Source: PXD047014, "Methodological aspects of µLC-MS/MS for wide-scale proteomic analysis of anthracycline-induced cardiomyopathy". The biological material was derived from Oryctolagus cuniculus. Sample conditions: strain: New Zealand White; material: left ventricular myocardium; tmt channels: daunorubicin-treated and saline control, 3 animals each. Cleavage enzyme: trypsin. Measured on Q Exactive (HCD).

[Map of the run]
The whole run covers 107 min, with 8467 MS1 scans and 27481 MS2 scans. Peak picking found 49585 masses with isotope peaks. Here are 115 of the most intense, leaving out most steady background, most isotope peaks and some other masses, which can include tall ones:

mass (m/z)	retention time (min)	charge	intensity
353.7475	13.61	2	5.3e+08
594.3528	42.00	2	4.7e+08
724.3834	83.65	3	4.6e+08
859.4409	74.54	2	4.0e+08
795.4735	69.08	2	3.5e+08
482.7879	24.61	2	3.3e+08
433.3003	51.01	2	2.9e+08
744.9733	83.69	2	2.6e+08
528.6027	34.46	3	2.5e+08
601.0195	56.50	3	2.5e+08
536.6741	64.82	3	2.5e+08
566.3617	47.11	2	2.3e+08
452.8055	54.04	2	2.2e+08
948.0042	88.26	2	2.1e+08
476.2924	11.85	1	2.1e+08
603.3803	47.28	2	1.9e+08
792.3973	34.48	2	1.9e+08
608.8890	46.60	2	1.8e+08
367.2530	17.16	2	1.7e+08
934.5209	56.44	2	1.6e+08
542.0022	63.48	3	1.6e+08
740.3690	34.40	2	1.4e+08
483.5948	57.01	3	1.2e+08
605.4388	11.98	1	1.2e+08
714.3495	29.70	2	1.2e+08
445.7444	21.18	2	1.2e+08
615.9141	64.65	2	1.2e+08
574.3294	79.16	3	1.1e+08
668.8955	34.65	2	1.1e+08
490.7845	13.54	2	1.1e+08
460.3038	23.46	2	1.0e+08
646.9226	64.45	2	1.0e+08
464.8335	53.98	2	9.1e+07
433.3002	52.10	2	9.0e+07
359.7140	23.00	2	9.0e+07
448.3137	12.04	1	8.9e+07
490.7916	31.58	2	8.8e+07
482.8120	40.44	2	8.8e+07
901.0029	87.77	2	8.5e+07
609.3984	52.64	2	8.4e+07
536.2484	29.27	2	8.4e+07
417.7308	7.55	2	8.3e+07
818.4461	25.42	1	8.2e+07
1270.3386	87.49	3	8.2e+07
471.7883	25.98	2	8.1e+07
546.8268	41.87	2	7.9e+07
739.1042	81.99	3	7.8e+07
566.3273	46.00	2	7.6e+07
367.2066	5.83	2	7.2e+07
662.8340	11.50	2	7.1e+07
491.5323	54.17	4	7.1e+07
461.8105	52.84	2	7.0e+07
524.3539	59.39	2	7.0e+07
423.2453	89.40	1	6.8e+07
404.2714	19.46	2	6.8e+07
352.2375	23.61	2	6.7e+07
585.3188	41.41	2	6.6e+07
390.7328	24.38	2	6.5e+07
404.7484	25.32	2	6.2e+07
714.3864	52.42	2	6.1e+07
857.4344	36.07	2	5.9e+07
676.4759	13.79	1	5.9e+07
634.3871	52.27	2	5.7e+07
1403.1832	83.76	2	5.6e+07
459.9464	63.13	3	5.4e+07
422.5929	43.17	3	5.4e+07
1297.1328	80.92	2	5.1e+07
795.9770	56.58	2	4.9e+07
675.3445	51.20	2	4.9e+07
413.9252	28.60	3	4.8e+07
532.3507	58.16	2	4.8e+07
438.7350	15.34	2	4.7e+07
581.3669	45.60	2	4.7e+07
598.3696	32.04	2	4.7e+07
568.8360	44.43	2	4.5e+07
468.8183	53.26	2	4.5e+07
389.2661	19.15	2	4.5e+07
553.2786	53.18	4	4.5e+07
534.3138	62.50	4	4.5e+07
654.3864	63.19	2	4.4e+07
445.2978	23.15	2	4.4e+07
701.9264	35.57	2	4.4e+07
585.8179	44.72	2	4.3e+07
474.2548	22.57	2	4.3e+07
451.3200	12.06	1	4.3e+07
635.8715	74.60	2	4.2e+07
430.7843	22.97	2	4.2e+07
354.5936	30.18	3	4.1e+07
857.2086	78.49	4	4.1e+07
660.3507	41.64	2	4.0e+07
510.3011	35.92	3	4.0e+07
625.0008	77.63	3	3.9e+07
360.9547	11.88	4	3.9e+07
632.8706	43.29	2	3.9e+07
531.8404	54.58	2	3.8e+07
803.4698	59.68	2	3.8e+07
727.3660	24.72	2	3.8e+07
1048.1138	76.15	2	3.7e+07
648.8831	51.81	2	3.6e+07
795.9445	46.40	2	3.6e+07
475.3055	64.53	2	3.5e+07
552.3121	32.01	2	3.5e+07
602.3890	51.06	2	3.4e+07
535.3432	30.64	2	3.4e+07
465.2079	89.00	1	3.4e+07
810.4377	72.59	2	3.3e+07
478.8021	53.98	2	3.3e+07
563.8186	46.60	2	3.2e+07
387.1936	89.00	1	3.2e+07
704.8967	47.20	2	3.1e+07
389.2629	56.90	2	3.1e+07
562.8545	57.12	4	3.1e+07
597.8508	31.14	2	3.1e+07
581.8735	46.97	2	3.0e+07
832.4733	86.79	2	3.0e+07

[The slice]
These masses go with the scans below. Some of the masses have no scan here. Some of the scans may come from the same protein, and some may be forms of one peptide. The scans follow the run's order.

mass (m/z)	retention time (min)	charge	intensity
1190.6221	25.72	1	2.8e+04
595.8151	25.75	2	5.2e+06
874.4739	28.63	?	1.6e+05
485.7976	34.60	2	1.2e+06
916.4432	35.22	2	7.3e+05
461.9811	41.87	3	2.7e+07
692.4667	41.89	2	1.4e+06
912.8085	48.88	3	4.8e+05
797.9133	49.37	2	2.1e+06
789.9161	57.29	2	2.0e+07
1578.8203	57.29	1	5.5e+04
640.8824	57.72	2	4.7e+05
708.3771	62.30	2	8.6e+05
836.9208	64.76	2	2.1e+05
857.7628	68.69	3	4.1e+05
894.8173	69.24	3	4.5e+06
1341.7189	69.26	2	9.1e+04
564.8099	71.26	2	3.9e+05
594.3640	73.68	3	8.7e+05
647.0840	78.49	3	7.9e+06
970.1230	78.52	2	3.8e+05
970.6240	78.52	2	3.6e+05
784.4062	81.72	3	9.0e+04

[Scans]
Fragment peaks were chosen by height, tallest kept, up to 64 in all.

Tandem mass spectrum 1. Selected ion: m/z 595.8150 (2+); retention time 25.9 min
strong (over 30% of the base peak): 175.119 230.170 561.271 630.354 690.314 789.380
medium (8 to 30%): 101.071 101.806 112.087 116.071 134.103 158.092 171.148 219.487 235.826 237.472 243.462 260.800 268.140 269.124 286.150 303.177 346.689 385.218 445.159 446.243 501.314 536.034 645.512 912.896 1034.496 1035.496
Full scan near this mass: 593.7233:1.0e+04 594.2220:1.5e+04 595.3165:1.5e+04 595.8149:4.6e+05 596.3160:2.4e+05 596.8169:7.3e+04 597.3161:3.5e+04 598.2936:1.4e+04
Ion assignments:
175.119 y1
303.177 y2
501.314 y4
630.354 y5
446.243 b2
561.271 b3
690.314 b4
789.380 b5
158.092 y1-NH3
286.150 y2-NH3
385.218 y3-NH3
101.071 immonium Q
112.087 immonium R-NH3
230.170 whole tag
Peptide: (+229.16)-TDDEVVQR (confidence 0.99)

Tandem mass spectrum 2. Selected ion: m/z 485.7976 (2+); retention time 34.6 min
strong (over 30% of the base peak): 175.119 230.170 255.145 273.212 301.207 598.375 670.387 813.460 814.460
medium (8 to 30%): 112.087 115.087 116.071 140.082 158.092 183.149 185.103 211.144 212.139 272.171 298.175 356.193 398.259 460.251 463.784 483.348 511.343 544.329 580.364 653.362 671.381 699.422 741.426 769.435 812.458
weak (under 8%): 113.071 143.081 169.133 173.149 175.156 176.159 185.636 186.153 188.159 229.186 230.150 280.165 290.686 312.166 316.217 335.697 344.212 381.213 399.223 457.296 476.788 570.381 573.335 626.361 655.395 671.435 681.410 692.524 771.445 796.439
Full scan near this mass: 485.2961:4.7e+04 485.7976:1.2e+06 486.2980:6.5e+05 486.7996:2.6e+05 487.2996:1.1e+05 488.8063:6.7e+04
Ion assignments:
175.119 y1
272.171 y2
460.251 y4
573.335 y5
670.387 y6
335.697 y6++
301.207 b1
398.259 b2
511.343 b3
598.375 b4
699.422 b5
158.092 y1-NH3
255.145 y2-NH3
356.193 y3-NH3
653.362 y6-NH3
580.364 b4-H2O
681.410 b5-H2O
273.212 a1
483.348 a3
570.381 a4
476.788 prec-H2O++
183.149 internal PL-CO
211.144 internal PL
280.165 internal PLS-H2O
298.175 internal PLS
399.223 internal PLST
112.087 immonium R-NH3
230.170 whole tag
Peptide: (+229.16)-APLSTPR (confidence 0.98)

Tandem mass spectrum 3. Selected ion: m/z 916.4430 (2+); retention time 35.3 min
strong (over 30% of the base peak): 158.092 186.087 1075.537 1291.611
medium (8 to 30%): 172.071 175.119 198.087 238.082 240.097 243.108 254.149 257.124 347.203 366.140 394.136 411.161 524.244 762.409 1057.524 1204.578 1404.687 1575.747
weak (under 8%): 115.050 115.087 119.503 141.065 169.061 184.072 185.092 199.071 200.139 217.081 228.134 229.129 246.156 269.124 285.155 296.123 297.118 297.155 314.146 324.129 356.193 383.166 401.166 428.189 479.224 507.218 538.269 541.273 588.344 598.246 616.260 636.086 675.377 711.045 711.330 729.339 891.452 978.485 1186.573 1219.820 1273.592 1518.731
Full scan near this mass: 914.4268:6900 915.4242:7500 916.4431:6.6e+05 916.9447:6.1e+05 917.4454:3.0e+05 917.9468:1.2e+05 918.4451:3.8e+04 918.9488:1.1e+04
Ion assignments:
175.119 y1
246.156 y2
347.203 y3
588.344 y6
675.377 y7
762.409 y8
891.452 y9
978.485 y10
1075.537 y11
538.269 y11++
1204.578 y12
1291.611 y13
1404.687 y14
1518.731 y15
1575.747 y16
186.087 b2
257.124 b3
314.146 b4
428.189 b5
541.273 b6
1057.524 y11-H2O
1186.573 y12-H2O
1273.592 y13-H2O
169.061 b2-NH3
240.097 b3-NH3
297.118 b4-NH3
411.161 b5-NH3
524.244 b6-NH3
158.092 a2
229.129 a3
172.071 internal GN
185.092 internal PS
199.071 internal SE-H2O
200.139 internal NL-CO
217.081 internal SE
228.134 internal NL
243.108 internal AGN
285.155 internal GNL
356.193 internal AGNL
401.166 internal SEPS
Peptide: NAAGNLSEPSESSGAITAR (confidence 0.99)

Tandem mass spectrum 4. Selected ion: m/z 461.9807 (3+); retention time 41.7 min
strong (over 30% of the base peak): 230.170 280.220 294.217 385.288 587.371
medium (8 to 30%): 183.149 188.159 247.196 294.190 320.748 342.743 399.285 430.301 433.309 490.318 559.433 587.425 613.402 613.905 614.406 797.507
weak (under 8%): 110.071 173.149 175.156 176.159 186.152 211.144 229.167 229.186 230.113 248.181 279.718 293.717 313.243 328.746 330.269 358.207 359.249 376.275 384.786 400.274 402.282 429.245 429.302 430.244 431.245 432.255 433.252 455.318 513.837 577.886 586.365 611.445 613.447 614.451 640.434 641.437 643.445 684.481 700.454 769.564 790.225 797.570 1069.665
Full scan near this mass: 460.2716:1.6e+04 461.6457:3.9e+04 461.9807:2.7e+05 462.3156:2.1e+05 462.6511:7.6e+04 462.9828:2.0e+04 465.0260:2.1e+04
Ion assignments:
376.275 y1
490.318 y3
587.371 y4
294.190 y4++
700.454 y5
797.507 y6
587.425 b1
294.217 b1++
684.481 b2
342.743 b2++
797.570 b3
399.285 b3++
359.249 y1-NH3
559.433 a1
769.564 a3
230.170 whole tag
Peptide: (+229.16)-K(+229.16)PIPGGK(+229.16) (confidence 0.95)

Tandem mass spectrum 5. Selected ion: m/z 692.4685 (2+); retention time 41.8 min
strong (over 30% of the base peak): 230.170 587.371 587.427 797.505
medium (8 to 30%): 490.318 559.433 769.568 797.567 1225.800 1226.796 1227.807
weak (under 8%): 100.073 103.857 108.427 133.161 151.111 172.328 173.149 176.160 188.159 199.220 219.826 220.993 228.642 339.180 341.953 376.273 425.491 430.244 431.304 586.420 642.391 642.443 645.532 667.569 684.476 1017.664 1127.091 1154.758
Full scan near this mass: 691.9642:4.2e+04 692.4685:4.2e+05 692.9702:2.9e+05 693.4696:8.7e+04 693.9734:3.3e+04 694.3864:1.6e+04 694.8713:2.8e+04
The same neutral mass as scan 4, in a different charge state and at about the same time. Shared peaks include scan 4's b1, b2, b3, y1, y3, y4 and y6.
Ion assignments:
376.273 y1
490.318 y3
587.371 y4
797.505 y6
587.427 b1
684.476 b2
797.567 b3
559.433 a1
769.568 a3
230.170 whole tag
Peptide: (+229.16)-K(+229.16)PIPGGK(+229.16) (confidence 0.85)

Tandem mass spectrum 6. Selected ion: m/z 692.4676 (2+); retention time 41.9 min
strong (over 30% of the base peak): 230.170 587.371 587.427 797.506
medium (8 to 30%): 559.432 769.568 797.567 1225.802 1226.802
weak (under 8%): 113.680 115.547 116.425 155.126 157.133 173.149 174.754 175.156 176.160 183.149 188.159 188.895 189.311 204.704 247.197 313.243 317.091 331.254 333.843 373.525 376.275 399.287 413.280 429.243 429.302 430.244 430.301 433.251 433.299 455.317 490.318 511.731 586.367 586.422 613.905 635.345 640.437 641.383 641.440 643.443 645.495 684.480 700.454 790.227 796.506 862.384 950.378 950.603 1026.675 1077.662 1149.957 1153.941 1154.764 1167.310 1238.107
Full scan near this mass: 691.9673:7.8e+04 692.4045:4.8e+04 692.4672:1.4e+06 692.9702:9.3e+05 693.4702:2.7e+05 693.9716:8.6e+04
The same neutral mass as scan 4, in a different charge state and at about the same time. Shared peaks include that scan's b1, b2, b3, y1, y3, y4, y5 and y6.
Ion assignments:
376.275 y1
433.299 y2
490.318 y3
587.371 y4
700.454 y5
797.506 y6
587.427 b1
684.480 b2
797.567 b3
559.432 a1
769.568 a3
230.170 whole tag
Peptide: (+229.16)-K(+229.16)PIPGGK(+229.16) (confidence 0.99)

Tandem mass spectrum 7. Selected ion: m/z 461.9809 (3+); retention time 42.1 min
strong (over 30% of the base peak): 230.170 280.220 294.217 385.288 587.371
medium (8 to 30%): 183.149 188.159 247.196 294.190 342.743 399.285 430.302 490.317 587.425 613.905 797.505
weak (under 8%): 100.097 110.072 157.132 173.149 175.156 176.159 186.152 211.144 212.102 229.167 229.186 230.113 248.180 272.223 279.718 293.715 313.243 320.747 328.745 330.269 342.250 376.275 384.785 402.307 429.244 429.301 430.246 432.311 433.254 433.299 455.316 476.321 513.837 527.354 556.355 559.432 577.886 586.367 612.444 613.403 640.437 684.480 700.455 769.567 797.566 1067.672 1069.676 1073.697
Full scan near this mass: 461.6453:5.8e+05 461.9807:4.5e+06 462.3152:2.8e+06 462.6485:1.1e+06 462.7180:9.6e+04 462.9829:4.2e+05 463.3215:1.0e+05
The same neutral mass as scan 6, in a different charge state and at about the same time. The peaks in common include that scan's b2, b3, y1, y2, y3, y4, y5 and y6.
Ion assignments:
376.275 y1
433.299 y2
490.317 y3
587.371 y4
294.190 y4++
700.455 y5
797.505 y6
587.425 b1
294.217 b1++
684.480 b2
342.743 b2++
797.566 b3
399.285 b3++
476.321 b5++
559.432 a1
769.567 a3
212.102 internal PGG
230.170 whole tag
Peptide: (+229.16)-K(+229.16)PIPGGK(+229.16) (confidence 0.99)

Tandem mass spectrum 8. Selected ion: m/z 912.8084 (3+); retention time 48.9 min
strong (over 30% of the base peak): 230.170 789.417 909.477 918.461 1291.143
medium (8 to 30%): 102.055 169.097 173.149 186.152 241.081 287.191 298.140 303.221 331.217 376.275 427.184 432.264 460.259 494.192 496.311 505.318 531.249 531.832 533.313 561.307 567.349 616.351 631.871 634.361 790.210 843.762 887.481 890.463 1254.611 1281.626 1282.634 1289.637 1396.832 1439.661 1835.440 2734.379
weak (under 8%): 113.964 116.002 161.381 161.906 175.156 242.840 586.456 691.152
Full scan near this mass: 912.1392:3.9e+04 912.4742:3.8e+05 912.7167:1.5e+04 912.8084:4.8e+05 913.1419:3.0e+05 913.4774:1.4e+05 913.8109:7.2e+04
Ion assignments:
376.275 y1
505.318 y2
634.361 y3
496.311 y4++
531.832 y5++
567.349 y6++
631.871 y7++
909.477 y12++
331.217 b1
460.259 b2
561.307 b3
789.417 b5
918.461 b6
616.351 y3-H2O
303.221 a1
432.264 a2
533.313 a3
890.463 a6
169.097 internal PA
298.140 internal EPA
427.184 internal EEPA
102.055 immonium E
230.170 whole tag
Peptide: (+229.16)-TETVEEPAEEEEAAK(+229.16)EEK(+229.16) as its M+1 isotope (confidence 0.99)

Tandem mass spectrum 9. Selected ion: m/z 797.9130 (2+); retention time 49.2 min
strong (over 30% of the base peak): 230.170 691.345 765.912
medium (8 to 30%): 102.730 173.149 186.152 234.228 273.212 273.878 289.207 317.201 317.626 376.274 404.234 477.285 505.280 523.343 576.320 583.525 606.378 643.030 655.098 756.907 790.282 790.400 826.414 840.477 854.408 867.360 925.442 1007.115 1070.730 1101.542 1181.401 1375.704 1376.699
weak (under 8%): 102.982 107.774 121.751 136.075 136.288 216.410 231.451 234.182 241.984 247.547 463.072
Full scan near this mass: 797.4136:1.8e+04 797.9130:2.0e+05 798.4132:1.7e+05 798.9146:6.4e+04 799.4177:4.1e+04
Ion assignments:
376.274 y1
523.343 y2
317.201 b1
404.234 b2
505.280 b3
576.320 b4
691.345 b5
854.408 b6
925.442 b7
606.378 y3-CH4SO
840.477 y5-CH4SO
289.207 a1
477.285 a3
826.414 a6
765.912 prec-CH4SO++
136.075 immonium Y
230.170 whole tag
Peptide: (+229.16)-SSTADYAM(+15.99)FK(+229.16) (confidence 0.99)

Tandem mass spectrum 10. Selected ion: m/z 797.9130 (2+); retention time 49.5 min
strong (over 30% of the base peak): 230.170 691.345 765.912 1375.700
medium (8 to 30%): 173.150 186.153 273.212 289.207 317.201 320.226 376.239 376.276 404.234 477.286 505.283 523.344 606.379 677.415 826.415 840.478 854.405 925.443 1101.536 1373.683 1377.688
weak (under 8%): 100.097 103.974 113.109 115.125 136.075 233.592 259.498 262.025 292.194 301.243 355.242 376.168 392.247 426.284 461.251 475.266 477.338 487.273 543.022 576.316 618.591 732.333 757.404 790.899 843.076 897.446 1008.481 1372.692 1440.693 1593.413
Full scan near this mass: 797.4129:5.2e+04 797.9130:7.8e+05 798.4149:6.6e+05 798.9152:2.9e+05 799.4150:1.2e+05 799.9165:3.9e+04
The same precursor as scan 9 and at about the same time. The peaks in common include scan 9's b2, b3, b4, b5, b6, b7, y1 and y2.
Ion assignments:
376.276 y1
523.344 y2
317.201 b1
404.234 b2
505.283 b3
576.316 b4
691.345 b5
854.405 b6
925.443 b7
606.379 y3-CH4SO
677.415 y4-CH4SO
840.478 y5-CH4SO
487.273 b3-H2O
1008.481 b8-CH4SO
289.207 a1
376.239 a2
477.286 a3
826.415 a6
897.446 a7
765.912 prec-CH4SO++
136.075 immonium Y
230.170 whole tag
Peptide: (+229.16)-SSTADYAM(+15.99)FK(+229.16) (confidence 0.99)

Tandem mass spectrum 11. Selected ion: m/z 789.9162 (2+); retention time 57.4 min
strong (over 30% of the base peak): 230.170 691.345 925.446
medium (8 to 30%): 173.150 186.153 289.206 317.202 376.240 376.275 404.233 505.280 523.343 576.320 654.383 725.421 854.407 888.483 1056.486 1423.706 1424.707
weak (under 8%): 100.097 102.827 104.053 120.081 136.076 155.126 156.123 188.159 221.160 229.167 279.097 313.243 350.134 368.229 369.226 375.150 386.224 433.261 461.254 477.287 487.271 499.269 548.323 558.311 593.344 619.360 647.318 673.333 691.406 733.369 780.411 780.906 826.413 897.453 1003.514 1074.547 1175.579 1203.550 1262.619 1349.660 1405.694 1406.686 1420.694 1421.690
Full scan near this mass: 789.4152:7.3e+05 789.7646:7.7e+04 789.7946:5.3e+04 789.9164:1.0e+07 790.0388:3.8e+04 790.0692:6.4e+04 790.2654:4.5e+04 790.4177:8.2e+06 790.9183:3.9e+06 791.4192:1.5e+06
Compared with scan 9, the neutral mass is about 15.99 Da lighter. Shared peaks include that scan's b2, b3, b4, b5, b6, b7, y1 and y2.
Ion assignments:
376.275 y1
523.343 y2
654.383 y3
725.421 y4
888.483 y5
1003.514 y6
1074.547 y7
1262.619 y9
317.202 b1
404.233 b2
505.280 b3
576.320 b4
691.345 b5
854.407 b6
925.446 b7
1056.486 b8
1203.550 b9
386.224 b2-H2O
487.271 b3-H2O
558.311 b4-H2O
673.333 b5-H2O
289.206 a1
376.240 a2
477.287 a3
548.323 a4
826.413 a6
897.453 a7
780.906 prec-H2O++
279.097 internal DY
350.134 internal ADY
375.150 internal STAD
104.053 immonium M
120.081 immonium F
136.076 immonium Y
230.170 whole tag
Peptide: (+229.16)-SSTADYAMFK(+229.16) (confidence 0.99)

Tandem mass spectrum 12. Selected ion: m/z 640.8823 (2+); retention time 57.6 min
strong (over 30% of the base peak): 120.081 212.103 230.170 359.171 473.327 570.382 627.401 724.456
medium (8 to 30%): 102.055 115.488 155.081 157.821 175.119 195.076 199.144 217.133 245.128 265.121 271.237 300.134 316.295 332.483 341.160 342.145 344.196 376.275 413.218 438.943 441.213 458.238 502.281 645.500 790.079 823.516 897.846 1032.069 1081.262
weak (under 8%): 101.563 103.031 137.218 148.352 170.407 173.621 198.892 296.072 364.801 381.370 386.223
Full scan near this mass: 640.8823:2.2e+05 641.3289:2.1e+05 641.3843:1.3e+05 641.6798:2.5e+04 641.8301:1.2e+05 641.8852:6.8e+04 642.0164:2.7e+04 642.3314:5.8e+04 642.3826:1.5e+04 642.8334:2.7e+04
Ion assignments:
376.275 y1
473.327 y2
570.382 y3
627.401 y4
724.456 y5
823.516 y6
212.103 b2
359.171 b3
458.238 b4
195.076 b2-NH3
341.160 b3-H2O
342.145 b3-NH3
441.213 b4-NH3
155.081 internal PG
199.144 internal VV
217.133 internal PF-CO
245.128 internal PF
344.196 internal PFV
120.081 immonium F
230.170 whole tag
Peptide: NPFVVPGPPK(+229.16) (confidence 0.99)

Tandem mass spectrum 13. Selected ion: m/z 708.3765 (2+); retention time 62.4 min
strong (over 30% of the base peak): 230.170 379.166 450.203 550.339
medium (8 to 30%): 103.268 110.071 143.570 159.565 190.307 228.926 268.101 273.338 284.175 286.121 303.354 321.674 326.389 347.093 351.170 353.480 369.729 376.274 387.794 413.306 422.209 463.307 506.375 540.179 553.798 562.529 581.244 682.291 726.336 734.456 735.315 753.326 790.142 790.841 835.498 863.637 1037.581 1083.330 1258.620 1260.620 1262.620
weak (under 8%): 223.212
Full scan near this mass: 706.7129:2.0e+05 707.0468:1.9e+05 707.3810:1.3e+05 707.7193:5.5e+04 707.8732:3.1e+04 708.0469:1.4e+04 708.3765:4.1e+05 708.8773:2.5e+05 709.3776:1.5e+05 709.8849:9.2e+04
Ion assignments:
376.274 y1
463.307 y2
550.339 y3
734.456 y5
1037.581 y8
379.166 b1
450.203 b2
581.244 b3
682.291 b4
753.326 b5
735.315 b5-H2O
351.170 a1
422.209 a2
230.170 whole tag
Peptide: (+229.16)-C(+45.99)AMTALSSK(+229.16) (confidence 0.99)

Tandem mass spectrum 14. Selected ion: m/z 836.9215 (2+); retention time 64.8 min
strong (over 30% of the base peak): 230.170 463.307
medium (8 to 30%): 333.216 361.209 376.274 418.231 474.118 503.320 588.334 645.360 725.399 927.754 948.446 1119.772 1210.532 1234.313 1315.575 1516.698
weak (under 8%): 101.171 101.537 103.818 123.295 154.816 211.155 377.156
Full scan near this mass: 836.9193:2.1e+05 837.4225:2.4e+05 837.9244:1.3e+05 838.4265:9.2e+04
Ion assignments:
376.274 y1
463.307 y2
725.399 y4
361.209 b1
418.231 b2
588.334 b4
645.360 b5
948.446 b8
1210.532 b10
333.216 a1
503.320 a3
230.170 whole tag
Peptide: (+229.16)-MGLGGGMDFDSK(+229.16) (confidence 0.90)

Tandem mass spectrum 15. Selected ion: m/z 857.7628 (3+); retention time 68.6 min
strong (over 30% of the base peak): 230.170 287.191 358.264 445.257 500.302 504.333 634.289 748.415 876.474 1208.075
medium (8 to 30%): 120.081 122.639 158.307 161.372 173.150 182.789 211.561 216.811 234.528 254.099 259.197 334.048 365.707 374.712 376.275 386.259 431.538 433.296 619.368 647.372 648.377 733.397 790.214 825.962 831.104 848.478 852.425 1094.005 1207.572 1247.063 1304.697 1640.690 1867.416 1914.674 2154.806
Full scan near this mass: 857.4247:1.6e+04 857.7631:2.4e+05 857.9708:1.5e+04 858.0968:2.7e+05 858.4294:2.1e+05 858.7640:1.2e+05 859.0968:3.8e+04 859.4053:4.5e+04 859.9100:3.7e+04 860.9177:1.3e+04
Ion assignments:
376.275 y1
433.296 y2
504.333 y3
733.397 y5
445.257 y6++
634.289 y9++
287.191 b1
386.259 b2
500.302 b3
647.372 b4
748.415 b5
876.474 b6
1304.697 b10
259.197 a1
358.264 a2
848.478 a6
120.081 immonium F
230.170 whole tag
Peptide: (+229.16)-GVNFTQLSIDNC(+45.99)DRNDAGK(+229.16) (confidence 0.99)

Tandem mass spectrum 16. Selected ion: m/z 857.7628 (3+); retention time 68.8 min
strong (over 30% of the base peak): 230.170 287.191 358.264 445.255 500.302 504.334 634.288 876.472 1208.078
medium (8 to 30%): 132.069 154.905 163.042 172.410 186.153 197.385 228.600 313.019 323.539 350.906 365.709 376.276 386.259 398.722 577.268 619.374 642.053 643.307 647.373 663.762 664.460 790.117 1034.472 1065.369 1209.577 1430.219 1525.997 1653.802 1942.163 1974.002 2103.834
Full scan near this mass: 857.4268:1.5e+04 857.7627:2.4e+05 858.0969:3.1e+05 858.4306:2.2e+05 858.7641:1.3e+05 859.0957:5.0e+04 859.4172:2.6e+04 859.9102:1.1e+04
Same precursor as scan 15 and at about the same time. Recurring here: scan 15's b2, b3, b4, b6, y1, y3, y6++ and y9++.
Ion assignments:
376.276 y1
504.334 y3
445.255 y6++
577.268 y8++
634.288 y9++
287.191 b1
386.259 b2
500.302 b3
647.373 b4
876.472 b6
1034.472 b16++
358.264 a2
619.374 a4
230.170 whole tag
Peptide: (+229.16)-GVNFTQLSIDNC(+45.99)DRNDAGK(+229.16) (confidence 0.99)

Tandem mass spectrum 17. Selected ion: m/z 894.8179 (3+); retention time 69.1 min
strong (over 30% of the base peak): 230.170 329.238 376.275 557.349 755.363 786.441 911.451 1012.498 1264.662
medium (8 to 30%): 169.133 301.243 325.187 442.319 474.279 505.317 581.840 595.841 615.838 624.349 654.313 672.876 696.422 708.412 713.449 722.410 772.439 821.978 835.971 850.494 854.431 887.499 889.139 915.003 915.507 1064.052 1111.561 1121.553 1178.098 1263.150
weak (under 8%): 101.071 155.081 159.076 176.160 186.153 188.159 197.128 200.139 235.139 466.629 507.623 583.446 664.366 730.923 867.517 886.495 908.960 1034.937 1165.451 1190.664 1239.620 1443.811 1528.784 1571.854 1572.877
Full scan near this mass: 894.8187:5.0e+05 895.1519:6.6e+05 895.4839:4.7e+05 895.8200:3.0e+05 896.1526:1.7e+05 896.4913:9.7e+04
Ion assignments:
376.275 y1
505.317 y2
654.313 y3
755.363 y4
854.431 y5
911.451 y6
1012.498 y7
1111.561 y8
1239.620 y9
329.238 b1
442.319 b2
557.349 b3
713.449 b4
867.517 b6
1190.664 b9
595.841 b9++
624.349 b10++
672.876 b11++
1443.811 b12
722.410 b12++
1571.854 b13
786.441 b13++
835.971 b14++
886.495 b15++
915.003 b16++
696.422 b4-NH3
850.494 b6-NH3
474.279 b7-NH3++
615.838 b10-NH3++
664.366 b11-NH3++
301.243 a1
889.139 prec-NH3+++
155.081 internal PG
159.076 internal TG
169.133 internal PV-CO
197.128 internal PV
325.187 internal PVQ
101.071 immonium Q
230.170 whole tag
915.507 b16++ iso1
Peptide: (+229.16)-VLDRPGPPEGPVQVTGVTC(+45.99)EK(+229.16) (confidence 0.99)

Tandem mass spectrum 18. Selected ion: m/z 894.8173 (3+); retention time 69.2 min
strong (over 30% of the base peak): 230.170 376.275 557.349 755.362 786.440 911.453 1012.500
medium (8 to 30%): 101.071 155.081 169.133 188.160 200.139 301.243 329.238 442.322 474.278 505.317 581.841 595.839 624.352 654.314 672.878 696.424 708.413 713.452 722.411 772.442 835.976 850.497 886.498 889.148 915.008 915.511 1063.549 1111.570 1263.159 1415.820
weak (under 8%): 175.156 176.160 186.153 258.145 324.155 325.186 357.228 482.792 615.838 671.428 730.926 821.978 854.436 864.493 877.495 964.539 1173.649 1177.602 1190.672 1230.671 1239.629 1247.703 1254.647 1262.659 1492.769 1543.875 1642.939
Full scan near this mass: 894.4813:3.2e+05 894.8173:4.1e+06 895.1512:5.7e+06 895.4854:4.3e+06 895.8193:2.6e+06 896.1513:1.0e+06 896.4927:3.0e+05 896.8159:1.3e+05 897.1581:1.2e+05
Same precursor as scan 17 and at about the same time. The peaks in common include that scan's y2, y3, y4, y5, y6, y7, y8 and y9.
Ion assignments:
376.275 y1
505.317 y2
654.314 y3
755.362 y4
854.436 y5
911.453 y6
1012.500 y7
1111.570 y8
1239.629 y9
1492.769 y12
1063.549 y18++
1177.602 y20++
329.238 b1
442.322 b2
557.349 b3
713.452 b4
357.228 b4++
482.792 b7++
1190.672 b9
595.839 b9++
1247.703 b10
624.352 b10++
672.878 b11++
722.411 b12++
786.440 b13++
835.976 b14++
886.498 b15++
915.008 b16++
964.539 b17++
696.424 b4-NH3
850.497 b6-NH3
474.278 b7-NH3++
1173.649 b9-NH3
1230.671 b10-NH3
615.838 b10-NH3++
877.495 b15-H2O++
301.243 a1
889.148 prec-NH3+++
155.081 internal PG
258.145 internal VTG
324.155 internal PPE
325.186 internal PVQ
101.071 immonium Q
230.170 whole tag
915.511 b16++ iso1
Peptide: (+229.16)-VLDRPGPPEGPVQVTGVTC(+45.99)EK(+229.16) (confidence 0.99)

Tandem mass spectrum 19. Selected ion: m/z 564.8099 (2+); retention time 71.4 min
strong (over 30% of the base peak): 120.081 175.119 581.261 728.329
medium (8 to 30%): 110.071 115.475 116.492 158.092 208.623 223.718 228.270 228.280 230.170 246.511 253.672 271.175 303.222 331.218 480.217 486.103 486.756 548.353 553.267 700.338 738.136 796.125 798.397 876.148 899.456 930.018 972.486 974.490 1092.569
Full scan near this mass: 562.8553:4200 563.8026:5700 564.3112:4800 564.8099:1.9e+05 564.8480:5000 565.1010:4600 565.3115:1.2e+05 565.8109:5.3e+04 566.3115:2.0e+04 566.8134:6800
Ion assignments:
175.119 y1
548.353 y4
798.397 y6
331.218 b1
480.217 b2
581.261 b3
728.329 b4
158.092 y1-NH3
271.175 y2-NH3
303.222 a1
553.267 a3
700.338 a4
120.081 immonium F
230.170 whole tag
Peptide: (+229.16)-TC(+45.99)TFILR (confidence 0.90)

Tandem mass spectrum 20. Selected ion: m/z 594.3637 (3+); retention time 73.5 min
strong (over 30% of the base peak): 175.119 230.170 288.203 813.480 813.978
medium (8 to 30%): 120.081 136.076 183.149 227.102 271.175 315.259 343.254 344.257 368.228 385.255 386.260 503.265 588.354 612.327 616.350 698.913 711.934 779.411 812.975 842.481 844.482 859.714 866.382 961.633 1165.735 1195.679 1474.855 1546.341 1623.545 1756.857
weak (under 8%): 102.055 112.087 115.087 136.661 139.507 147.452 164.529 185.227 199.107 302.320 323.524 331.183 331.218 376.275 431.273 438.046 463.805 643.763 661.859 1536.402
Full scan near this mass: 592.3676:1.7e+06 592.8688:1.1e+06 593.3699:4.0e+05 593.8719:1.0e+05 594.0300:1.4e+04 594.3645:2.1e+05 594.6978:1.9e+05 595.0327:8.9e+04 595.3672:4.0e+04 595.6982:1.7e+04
Ion assignments:
175.119 y1
288.203 y2
385.255 y3
1165.735 y7
711.934 y10++
503.265 b3
616.350 b4
779.411 b5
698.913 b8++
271.175 y2-NH3
368.228 y3-NH3
331.218 a1
588.354 prec-H2O+++
102.055 immonium E
112.087 immonium R-NH3
120.081 immonium F
136.076 immonium Y
230.170 whole tag
Peptide: (+229.16)-ESGLYFLK(+229.16)PLR (confidence 0.99)

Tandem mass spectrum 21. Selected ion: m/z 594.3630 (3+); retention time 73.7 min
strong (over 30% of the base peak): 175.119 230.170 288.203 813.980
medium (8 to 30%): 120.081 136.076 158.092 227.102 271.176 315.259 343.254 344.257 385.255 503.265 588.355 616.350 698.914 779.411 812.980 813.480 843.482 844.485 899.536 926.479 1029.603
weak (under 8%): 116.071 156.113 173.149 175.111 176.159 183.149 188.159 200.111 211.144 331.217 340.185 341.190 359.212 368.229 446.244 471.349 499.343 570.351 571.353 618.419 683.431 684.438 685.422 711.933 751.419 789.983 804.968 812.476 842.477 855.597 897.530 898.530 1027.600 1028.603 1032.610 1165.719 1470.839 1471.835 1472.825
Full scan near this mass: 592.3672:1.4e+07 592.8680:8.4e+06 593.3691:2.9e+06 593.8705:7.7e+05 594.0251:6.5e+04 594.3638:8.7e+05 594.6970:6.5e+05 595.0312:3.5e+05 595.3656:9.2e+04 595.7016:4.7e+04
The same precursor as scan 20 and at about the same time. Shared peaks include scan 20's b4, b5, b8++, y1, y2, y3, y7 and y10++.
Ion assignments:
175.119 y1
288.203 y2
385.255 y3
855.597 y5
1165.719 y7
711.933 y10++
359.212 b1
446.244 b2
503.265 b3
616.350 b4
779.411 b5
926.479 b6
698.914 b8++
158.092 y1-NH3
271.176 y2-NH3
368.229 y3-NH3
331.217 a1
751.419 a5
588.355 prec-H2O+++
183.149 internal PL-CO
211.144 internal PL
471.349 internal LK(+229.16)
618.419 internal FLK(+229.16)
120.081 immonium F
136.076 immonium Y
230.170 whole tag
Peptide: (+229.16)-ESGLYFLK(+229.16)PLR (confidence 0.99)

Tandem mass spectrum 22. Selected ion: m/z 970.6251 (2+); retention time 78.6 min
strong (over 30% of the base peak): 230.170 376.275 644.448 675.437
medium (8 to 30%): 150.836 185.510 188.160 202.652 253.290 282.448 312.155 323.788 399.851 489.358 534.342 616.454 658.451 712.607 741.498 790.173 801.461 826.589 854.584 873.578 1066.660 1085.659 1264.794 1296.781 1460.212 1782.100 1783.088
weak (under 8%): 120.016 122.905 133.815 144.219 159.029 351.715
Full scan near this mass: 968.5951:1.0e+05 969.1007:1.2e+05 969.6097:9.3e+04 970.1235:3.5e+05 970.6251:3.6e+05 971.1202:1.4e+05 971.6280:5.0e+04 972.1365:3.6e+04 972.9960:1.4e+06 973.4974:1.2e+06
Ion assignments:
376.275 y1
489.358 y2
675.437 y3
873.578 y5
1085.659 y7
644.448 b2
741.498 b3
854.584 b4
1066.660 b6
1264.794 b8
616.454 a2
826.589 a4
312.155 internal PDV
230.170 whole tag
Peptide: (+229.16)-GK(+229.16)PIPDVVWLK(+229.16) as its M+1 isotope (confidence 0.99)

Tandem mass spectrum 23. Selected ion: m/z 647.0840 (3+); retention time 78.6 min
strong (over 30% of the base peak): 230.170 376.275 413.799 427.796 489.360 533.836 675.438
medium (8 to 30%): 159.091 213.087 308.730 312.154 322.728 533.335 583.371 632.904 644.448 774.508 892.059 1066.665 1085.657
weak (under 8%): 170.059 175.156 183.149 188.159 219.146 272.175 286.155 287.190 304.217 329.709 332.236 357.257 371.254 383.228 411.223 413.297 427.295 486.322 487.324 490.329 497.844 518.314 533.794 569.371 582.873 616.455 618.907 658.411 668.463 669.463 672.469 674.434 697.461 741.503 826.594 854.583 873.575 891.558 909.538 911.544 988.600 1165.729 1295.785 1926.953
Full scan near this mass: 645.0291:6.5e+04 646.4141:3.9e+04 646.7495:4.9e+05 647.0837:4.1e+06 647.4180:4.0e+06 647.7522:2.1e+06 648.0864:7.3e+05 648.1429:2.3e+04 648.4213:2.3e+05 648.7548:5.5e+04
Ion assignments:
376.275 y1
489.360 y2
675.438 y3
774.508 y4
873.575 y5
988.600 y6
1085.657 y7
1295.785 y9
287.190 b1
644.448 b2
322.728 b2++
741.503 b3
371.254 b3++
854.583 b4
427.796 b4++
1066.665 b6
533.836 b6++
1165.729 b7
583.371 b7++
632.904 b8++
658.411 y3-NH3
329.709 y3-NH3++
616.455 a2
826.594 a4
213.087 internal PD
286.155 internal VW
312.154 internal PDV
411.223 internal PDVV
159.091 immonium W
230.170 whole tag
Peptide: (+229.16)-GK(+229.16)PIPDVVWLK(+229.16) (confidence 0.99)

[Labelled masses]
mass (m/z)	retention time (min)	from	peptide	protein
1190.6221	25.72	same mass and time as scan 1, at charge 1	(+229.16)-TDDEVVQR	HSP90B1
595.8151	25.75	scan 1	(+229.16)-TDDEVVQR	HSP90B1
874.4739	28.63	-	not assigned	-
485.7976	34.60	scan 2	(+229.16)-APLSTPR	SIRT2
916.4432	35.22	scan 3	NAAGNLSEPSESSGAITAR	Titin (Q28733)
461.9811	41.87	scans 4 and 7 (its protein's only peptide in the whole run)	(+229.16)-K(+229.16)PIPGGK(+229.16)	SMPX (rests on one peptide)
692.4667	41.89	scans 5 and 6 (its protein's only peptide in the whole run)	(+229.16)-K(+229.16)PIPGGK(+229.16)	SMPX (rests on one peptide)
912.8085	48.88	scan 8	(+229.16)-TETVEEPAEEEEAAK(+229.16)EEK(+229.16) as its M+1 isotope	HSP90B1
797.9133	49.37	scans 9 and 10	(+229.16)-SSTADYAM(+15.99)FK(+229.16)	FGG
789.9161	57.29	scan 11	(+229.16)-SSTADYAMFK(+229.16)	FGG
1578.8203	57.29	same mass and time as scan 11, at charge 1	(+229.16)-SSTADYAMFK(+229.16)	FGG
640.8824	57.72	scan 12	NPFVVPGPPK(+229.16)	Titin (Q28733)
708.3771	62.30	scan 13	(+229.16)-C(+45.99)AMTALSSK(+229.16)	CCT7
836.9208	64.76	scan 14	(+229.16)-MGLGGGMDFDSK(+229.16)	SIRT2
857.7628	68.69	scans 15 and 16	(+229.16)-GVNFTQLSIDNC(+45.99)DRNDAGK(+229.16)	Titin (Q28733)
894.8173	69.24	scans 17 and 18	(+229.16)-VLDRPGPPEGPVQVTGVTC(+45.99)EK(+229.16)	Titin (Q28733)
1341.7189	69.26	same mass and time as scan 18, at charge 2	(+229.16)-VLDRPGPPEGPVQVTGVTC(+45.99)EK(+229.16)	Titin (Q28733)
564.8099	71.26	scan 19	(+229.16)-TC(+45.99)TFILR	CCT7
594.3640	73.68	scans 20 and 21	(+229.16)-ESGLYFLK(+229.16)PLR	FGG
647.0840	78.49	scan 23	(+229.16)-GK(+229.16)PIPDVVWLK(+229.16)	Titin (Q28733)
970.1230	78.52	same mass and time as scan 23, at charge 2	(+229.16)-GK(+229.16)PIPDVVWLK(+229.16)	Titin (Q28733)
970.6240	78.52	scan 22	(+229.16)-GK(+229.16)PIPDVVWLK(+229.16) as its M+1 isotope	Titin (Q28733)
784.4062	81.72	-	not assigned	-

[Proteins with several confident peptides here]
- Scans 1 and 8: 2 peptides of Endoplasmin (HSP90B1, O18750). These scans cover residues 44-51 and 286-303 of its 802 residues.
- Scans 2 and 14: 2 peptides of NAD-dependent protein deacetylase sirtuin-2 (SIRT2, G1TWQ3). These scans cover residues 332-338 and 357-368 of its 445 residues.
- Scans 3, 12, 15, 16, 17, 18, 22 and 23: 5 peptides of Titin (Q28733). These scans cover residues 5647-5667, 5746-5755, 6006-6024, 6613-6631 and 6665-6675 of its 6875 residues.
- Scans 9, 10, 11, 20 and 21: 2 peptides of Fibrinogen gamma chain (FGG, A0A5F9CEA5). These scans cover residues 189-199 and 283-292 of its 450 residues.
- Scans 13 and 19: 2 peptides of T-complex protein 1 subunit eta (CCT7, G1U9T1). These scans cover residues 158-166 and 369-375 of its 543 residues.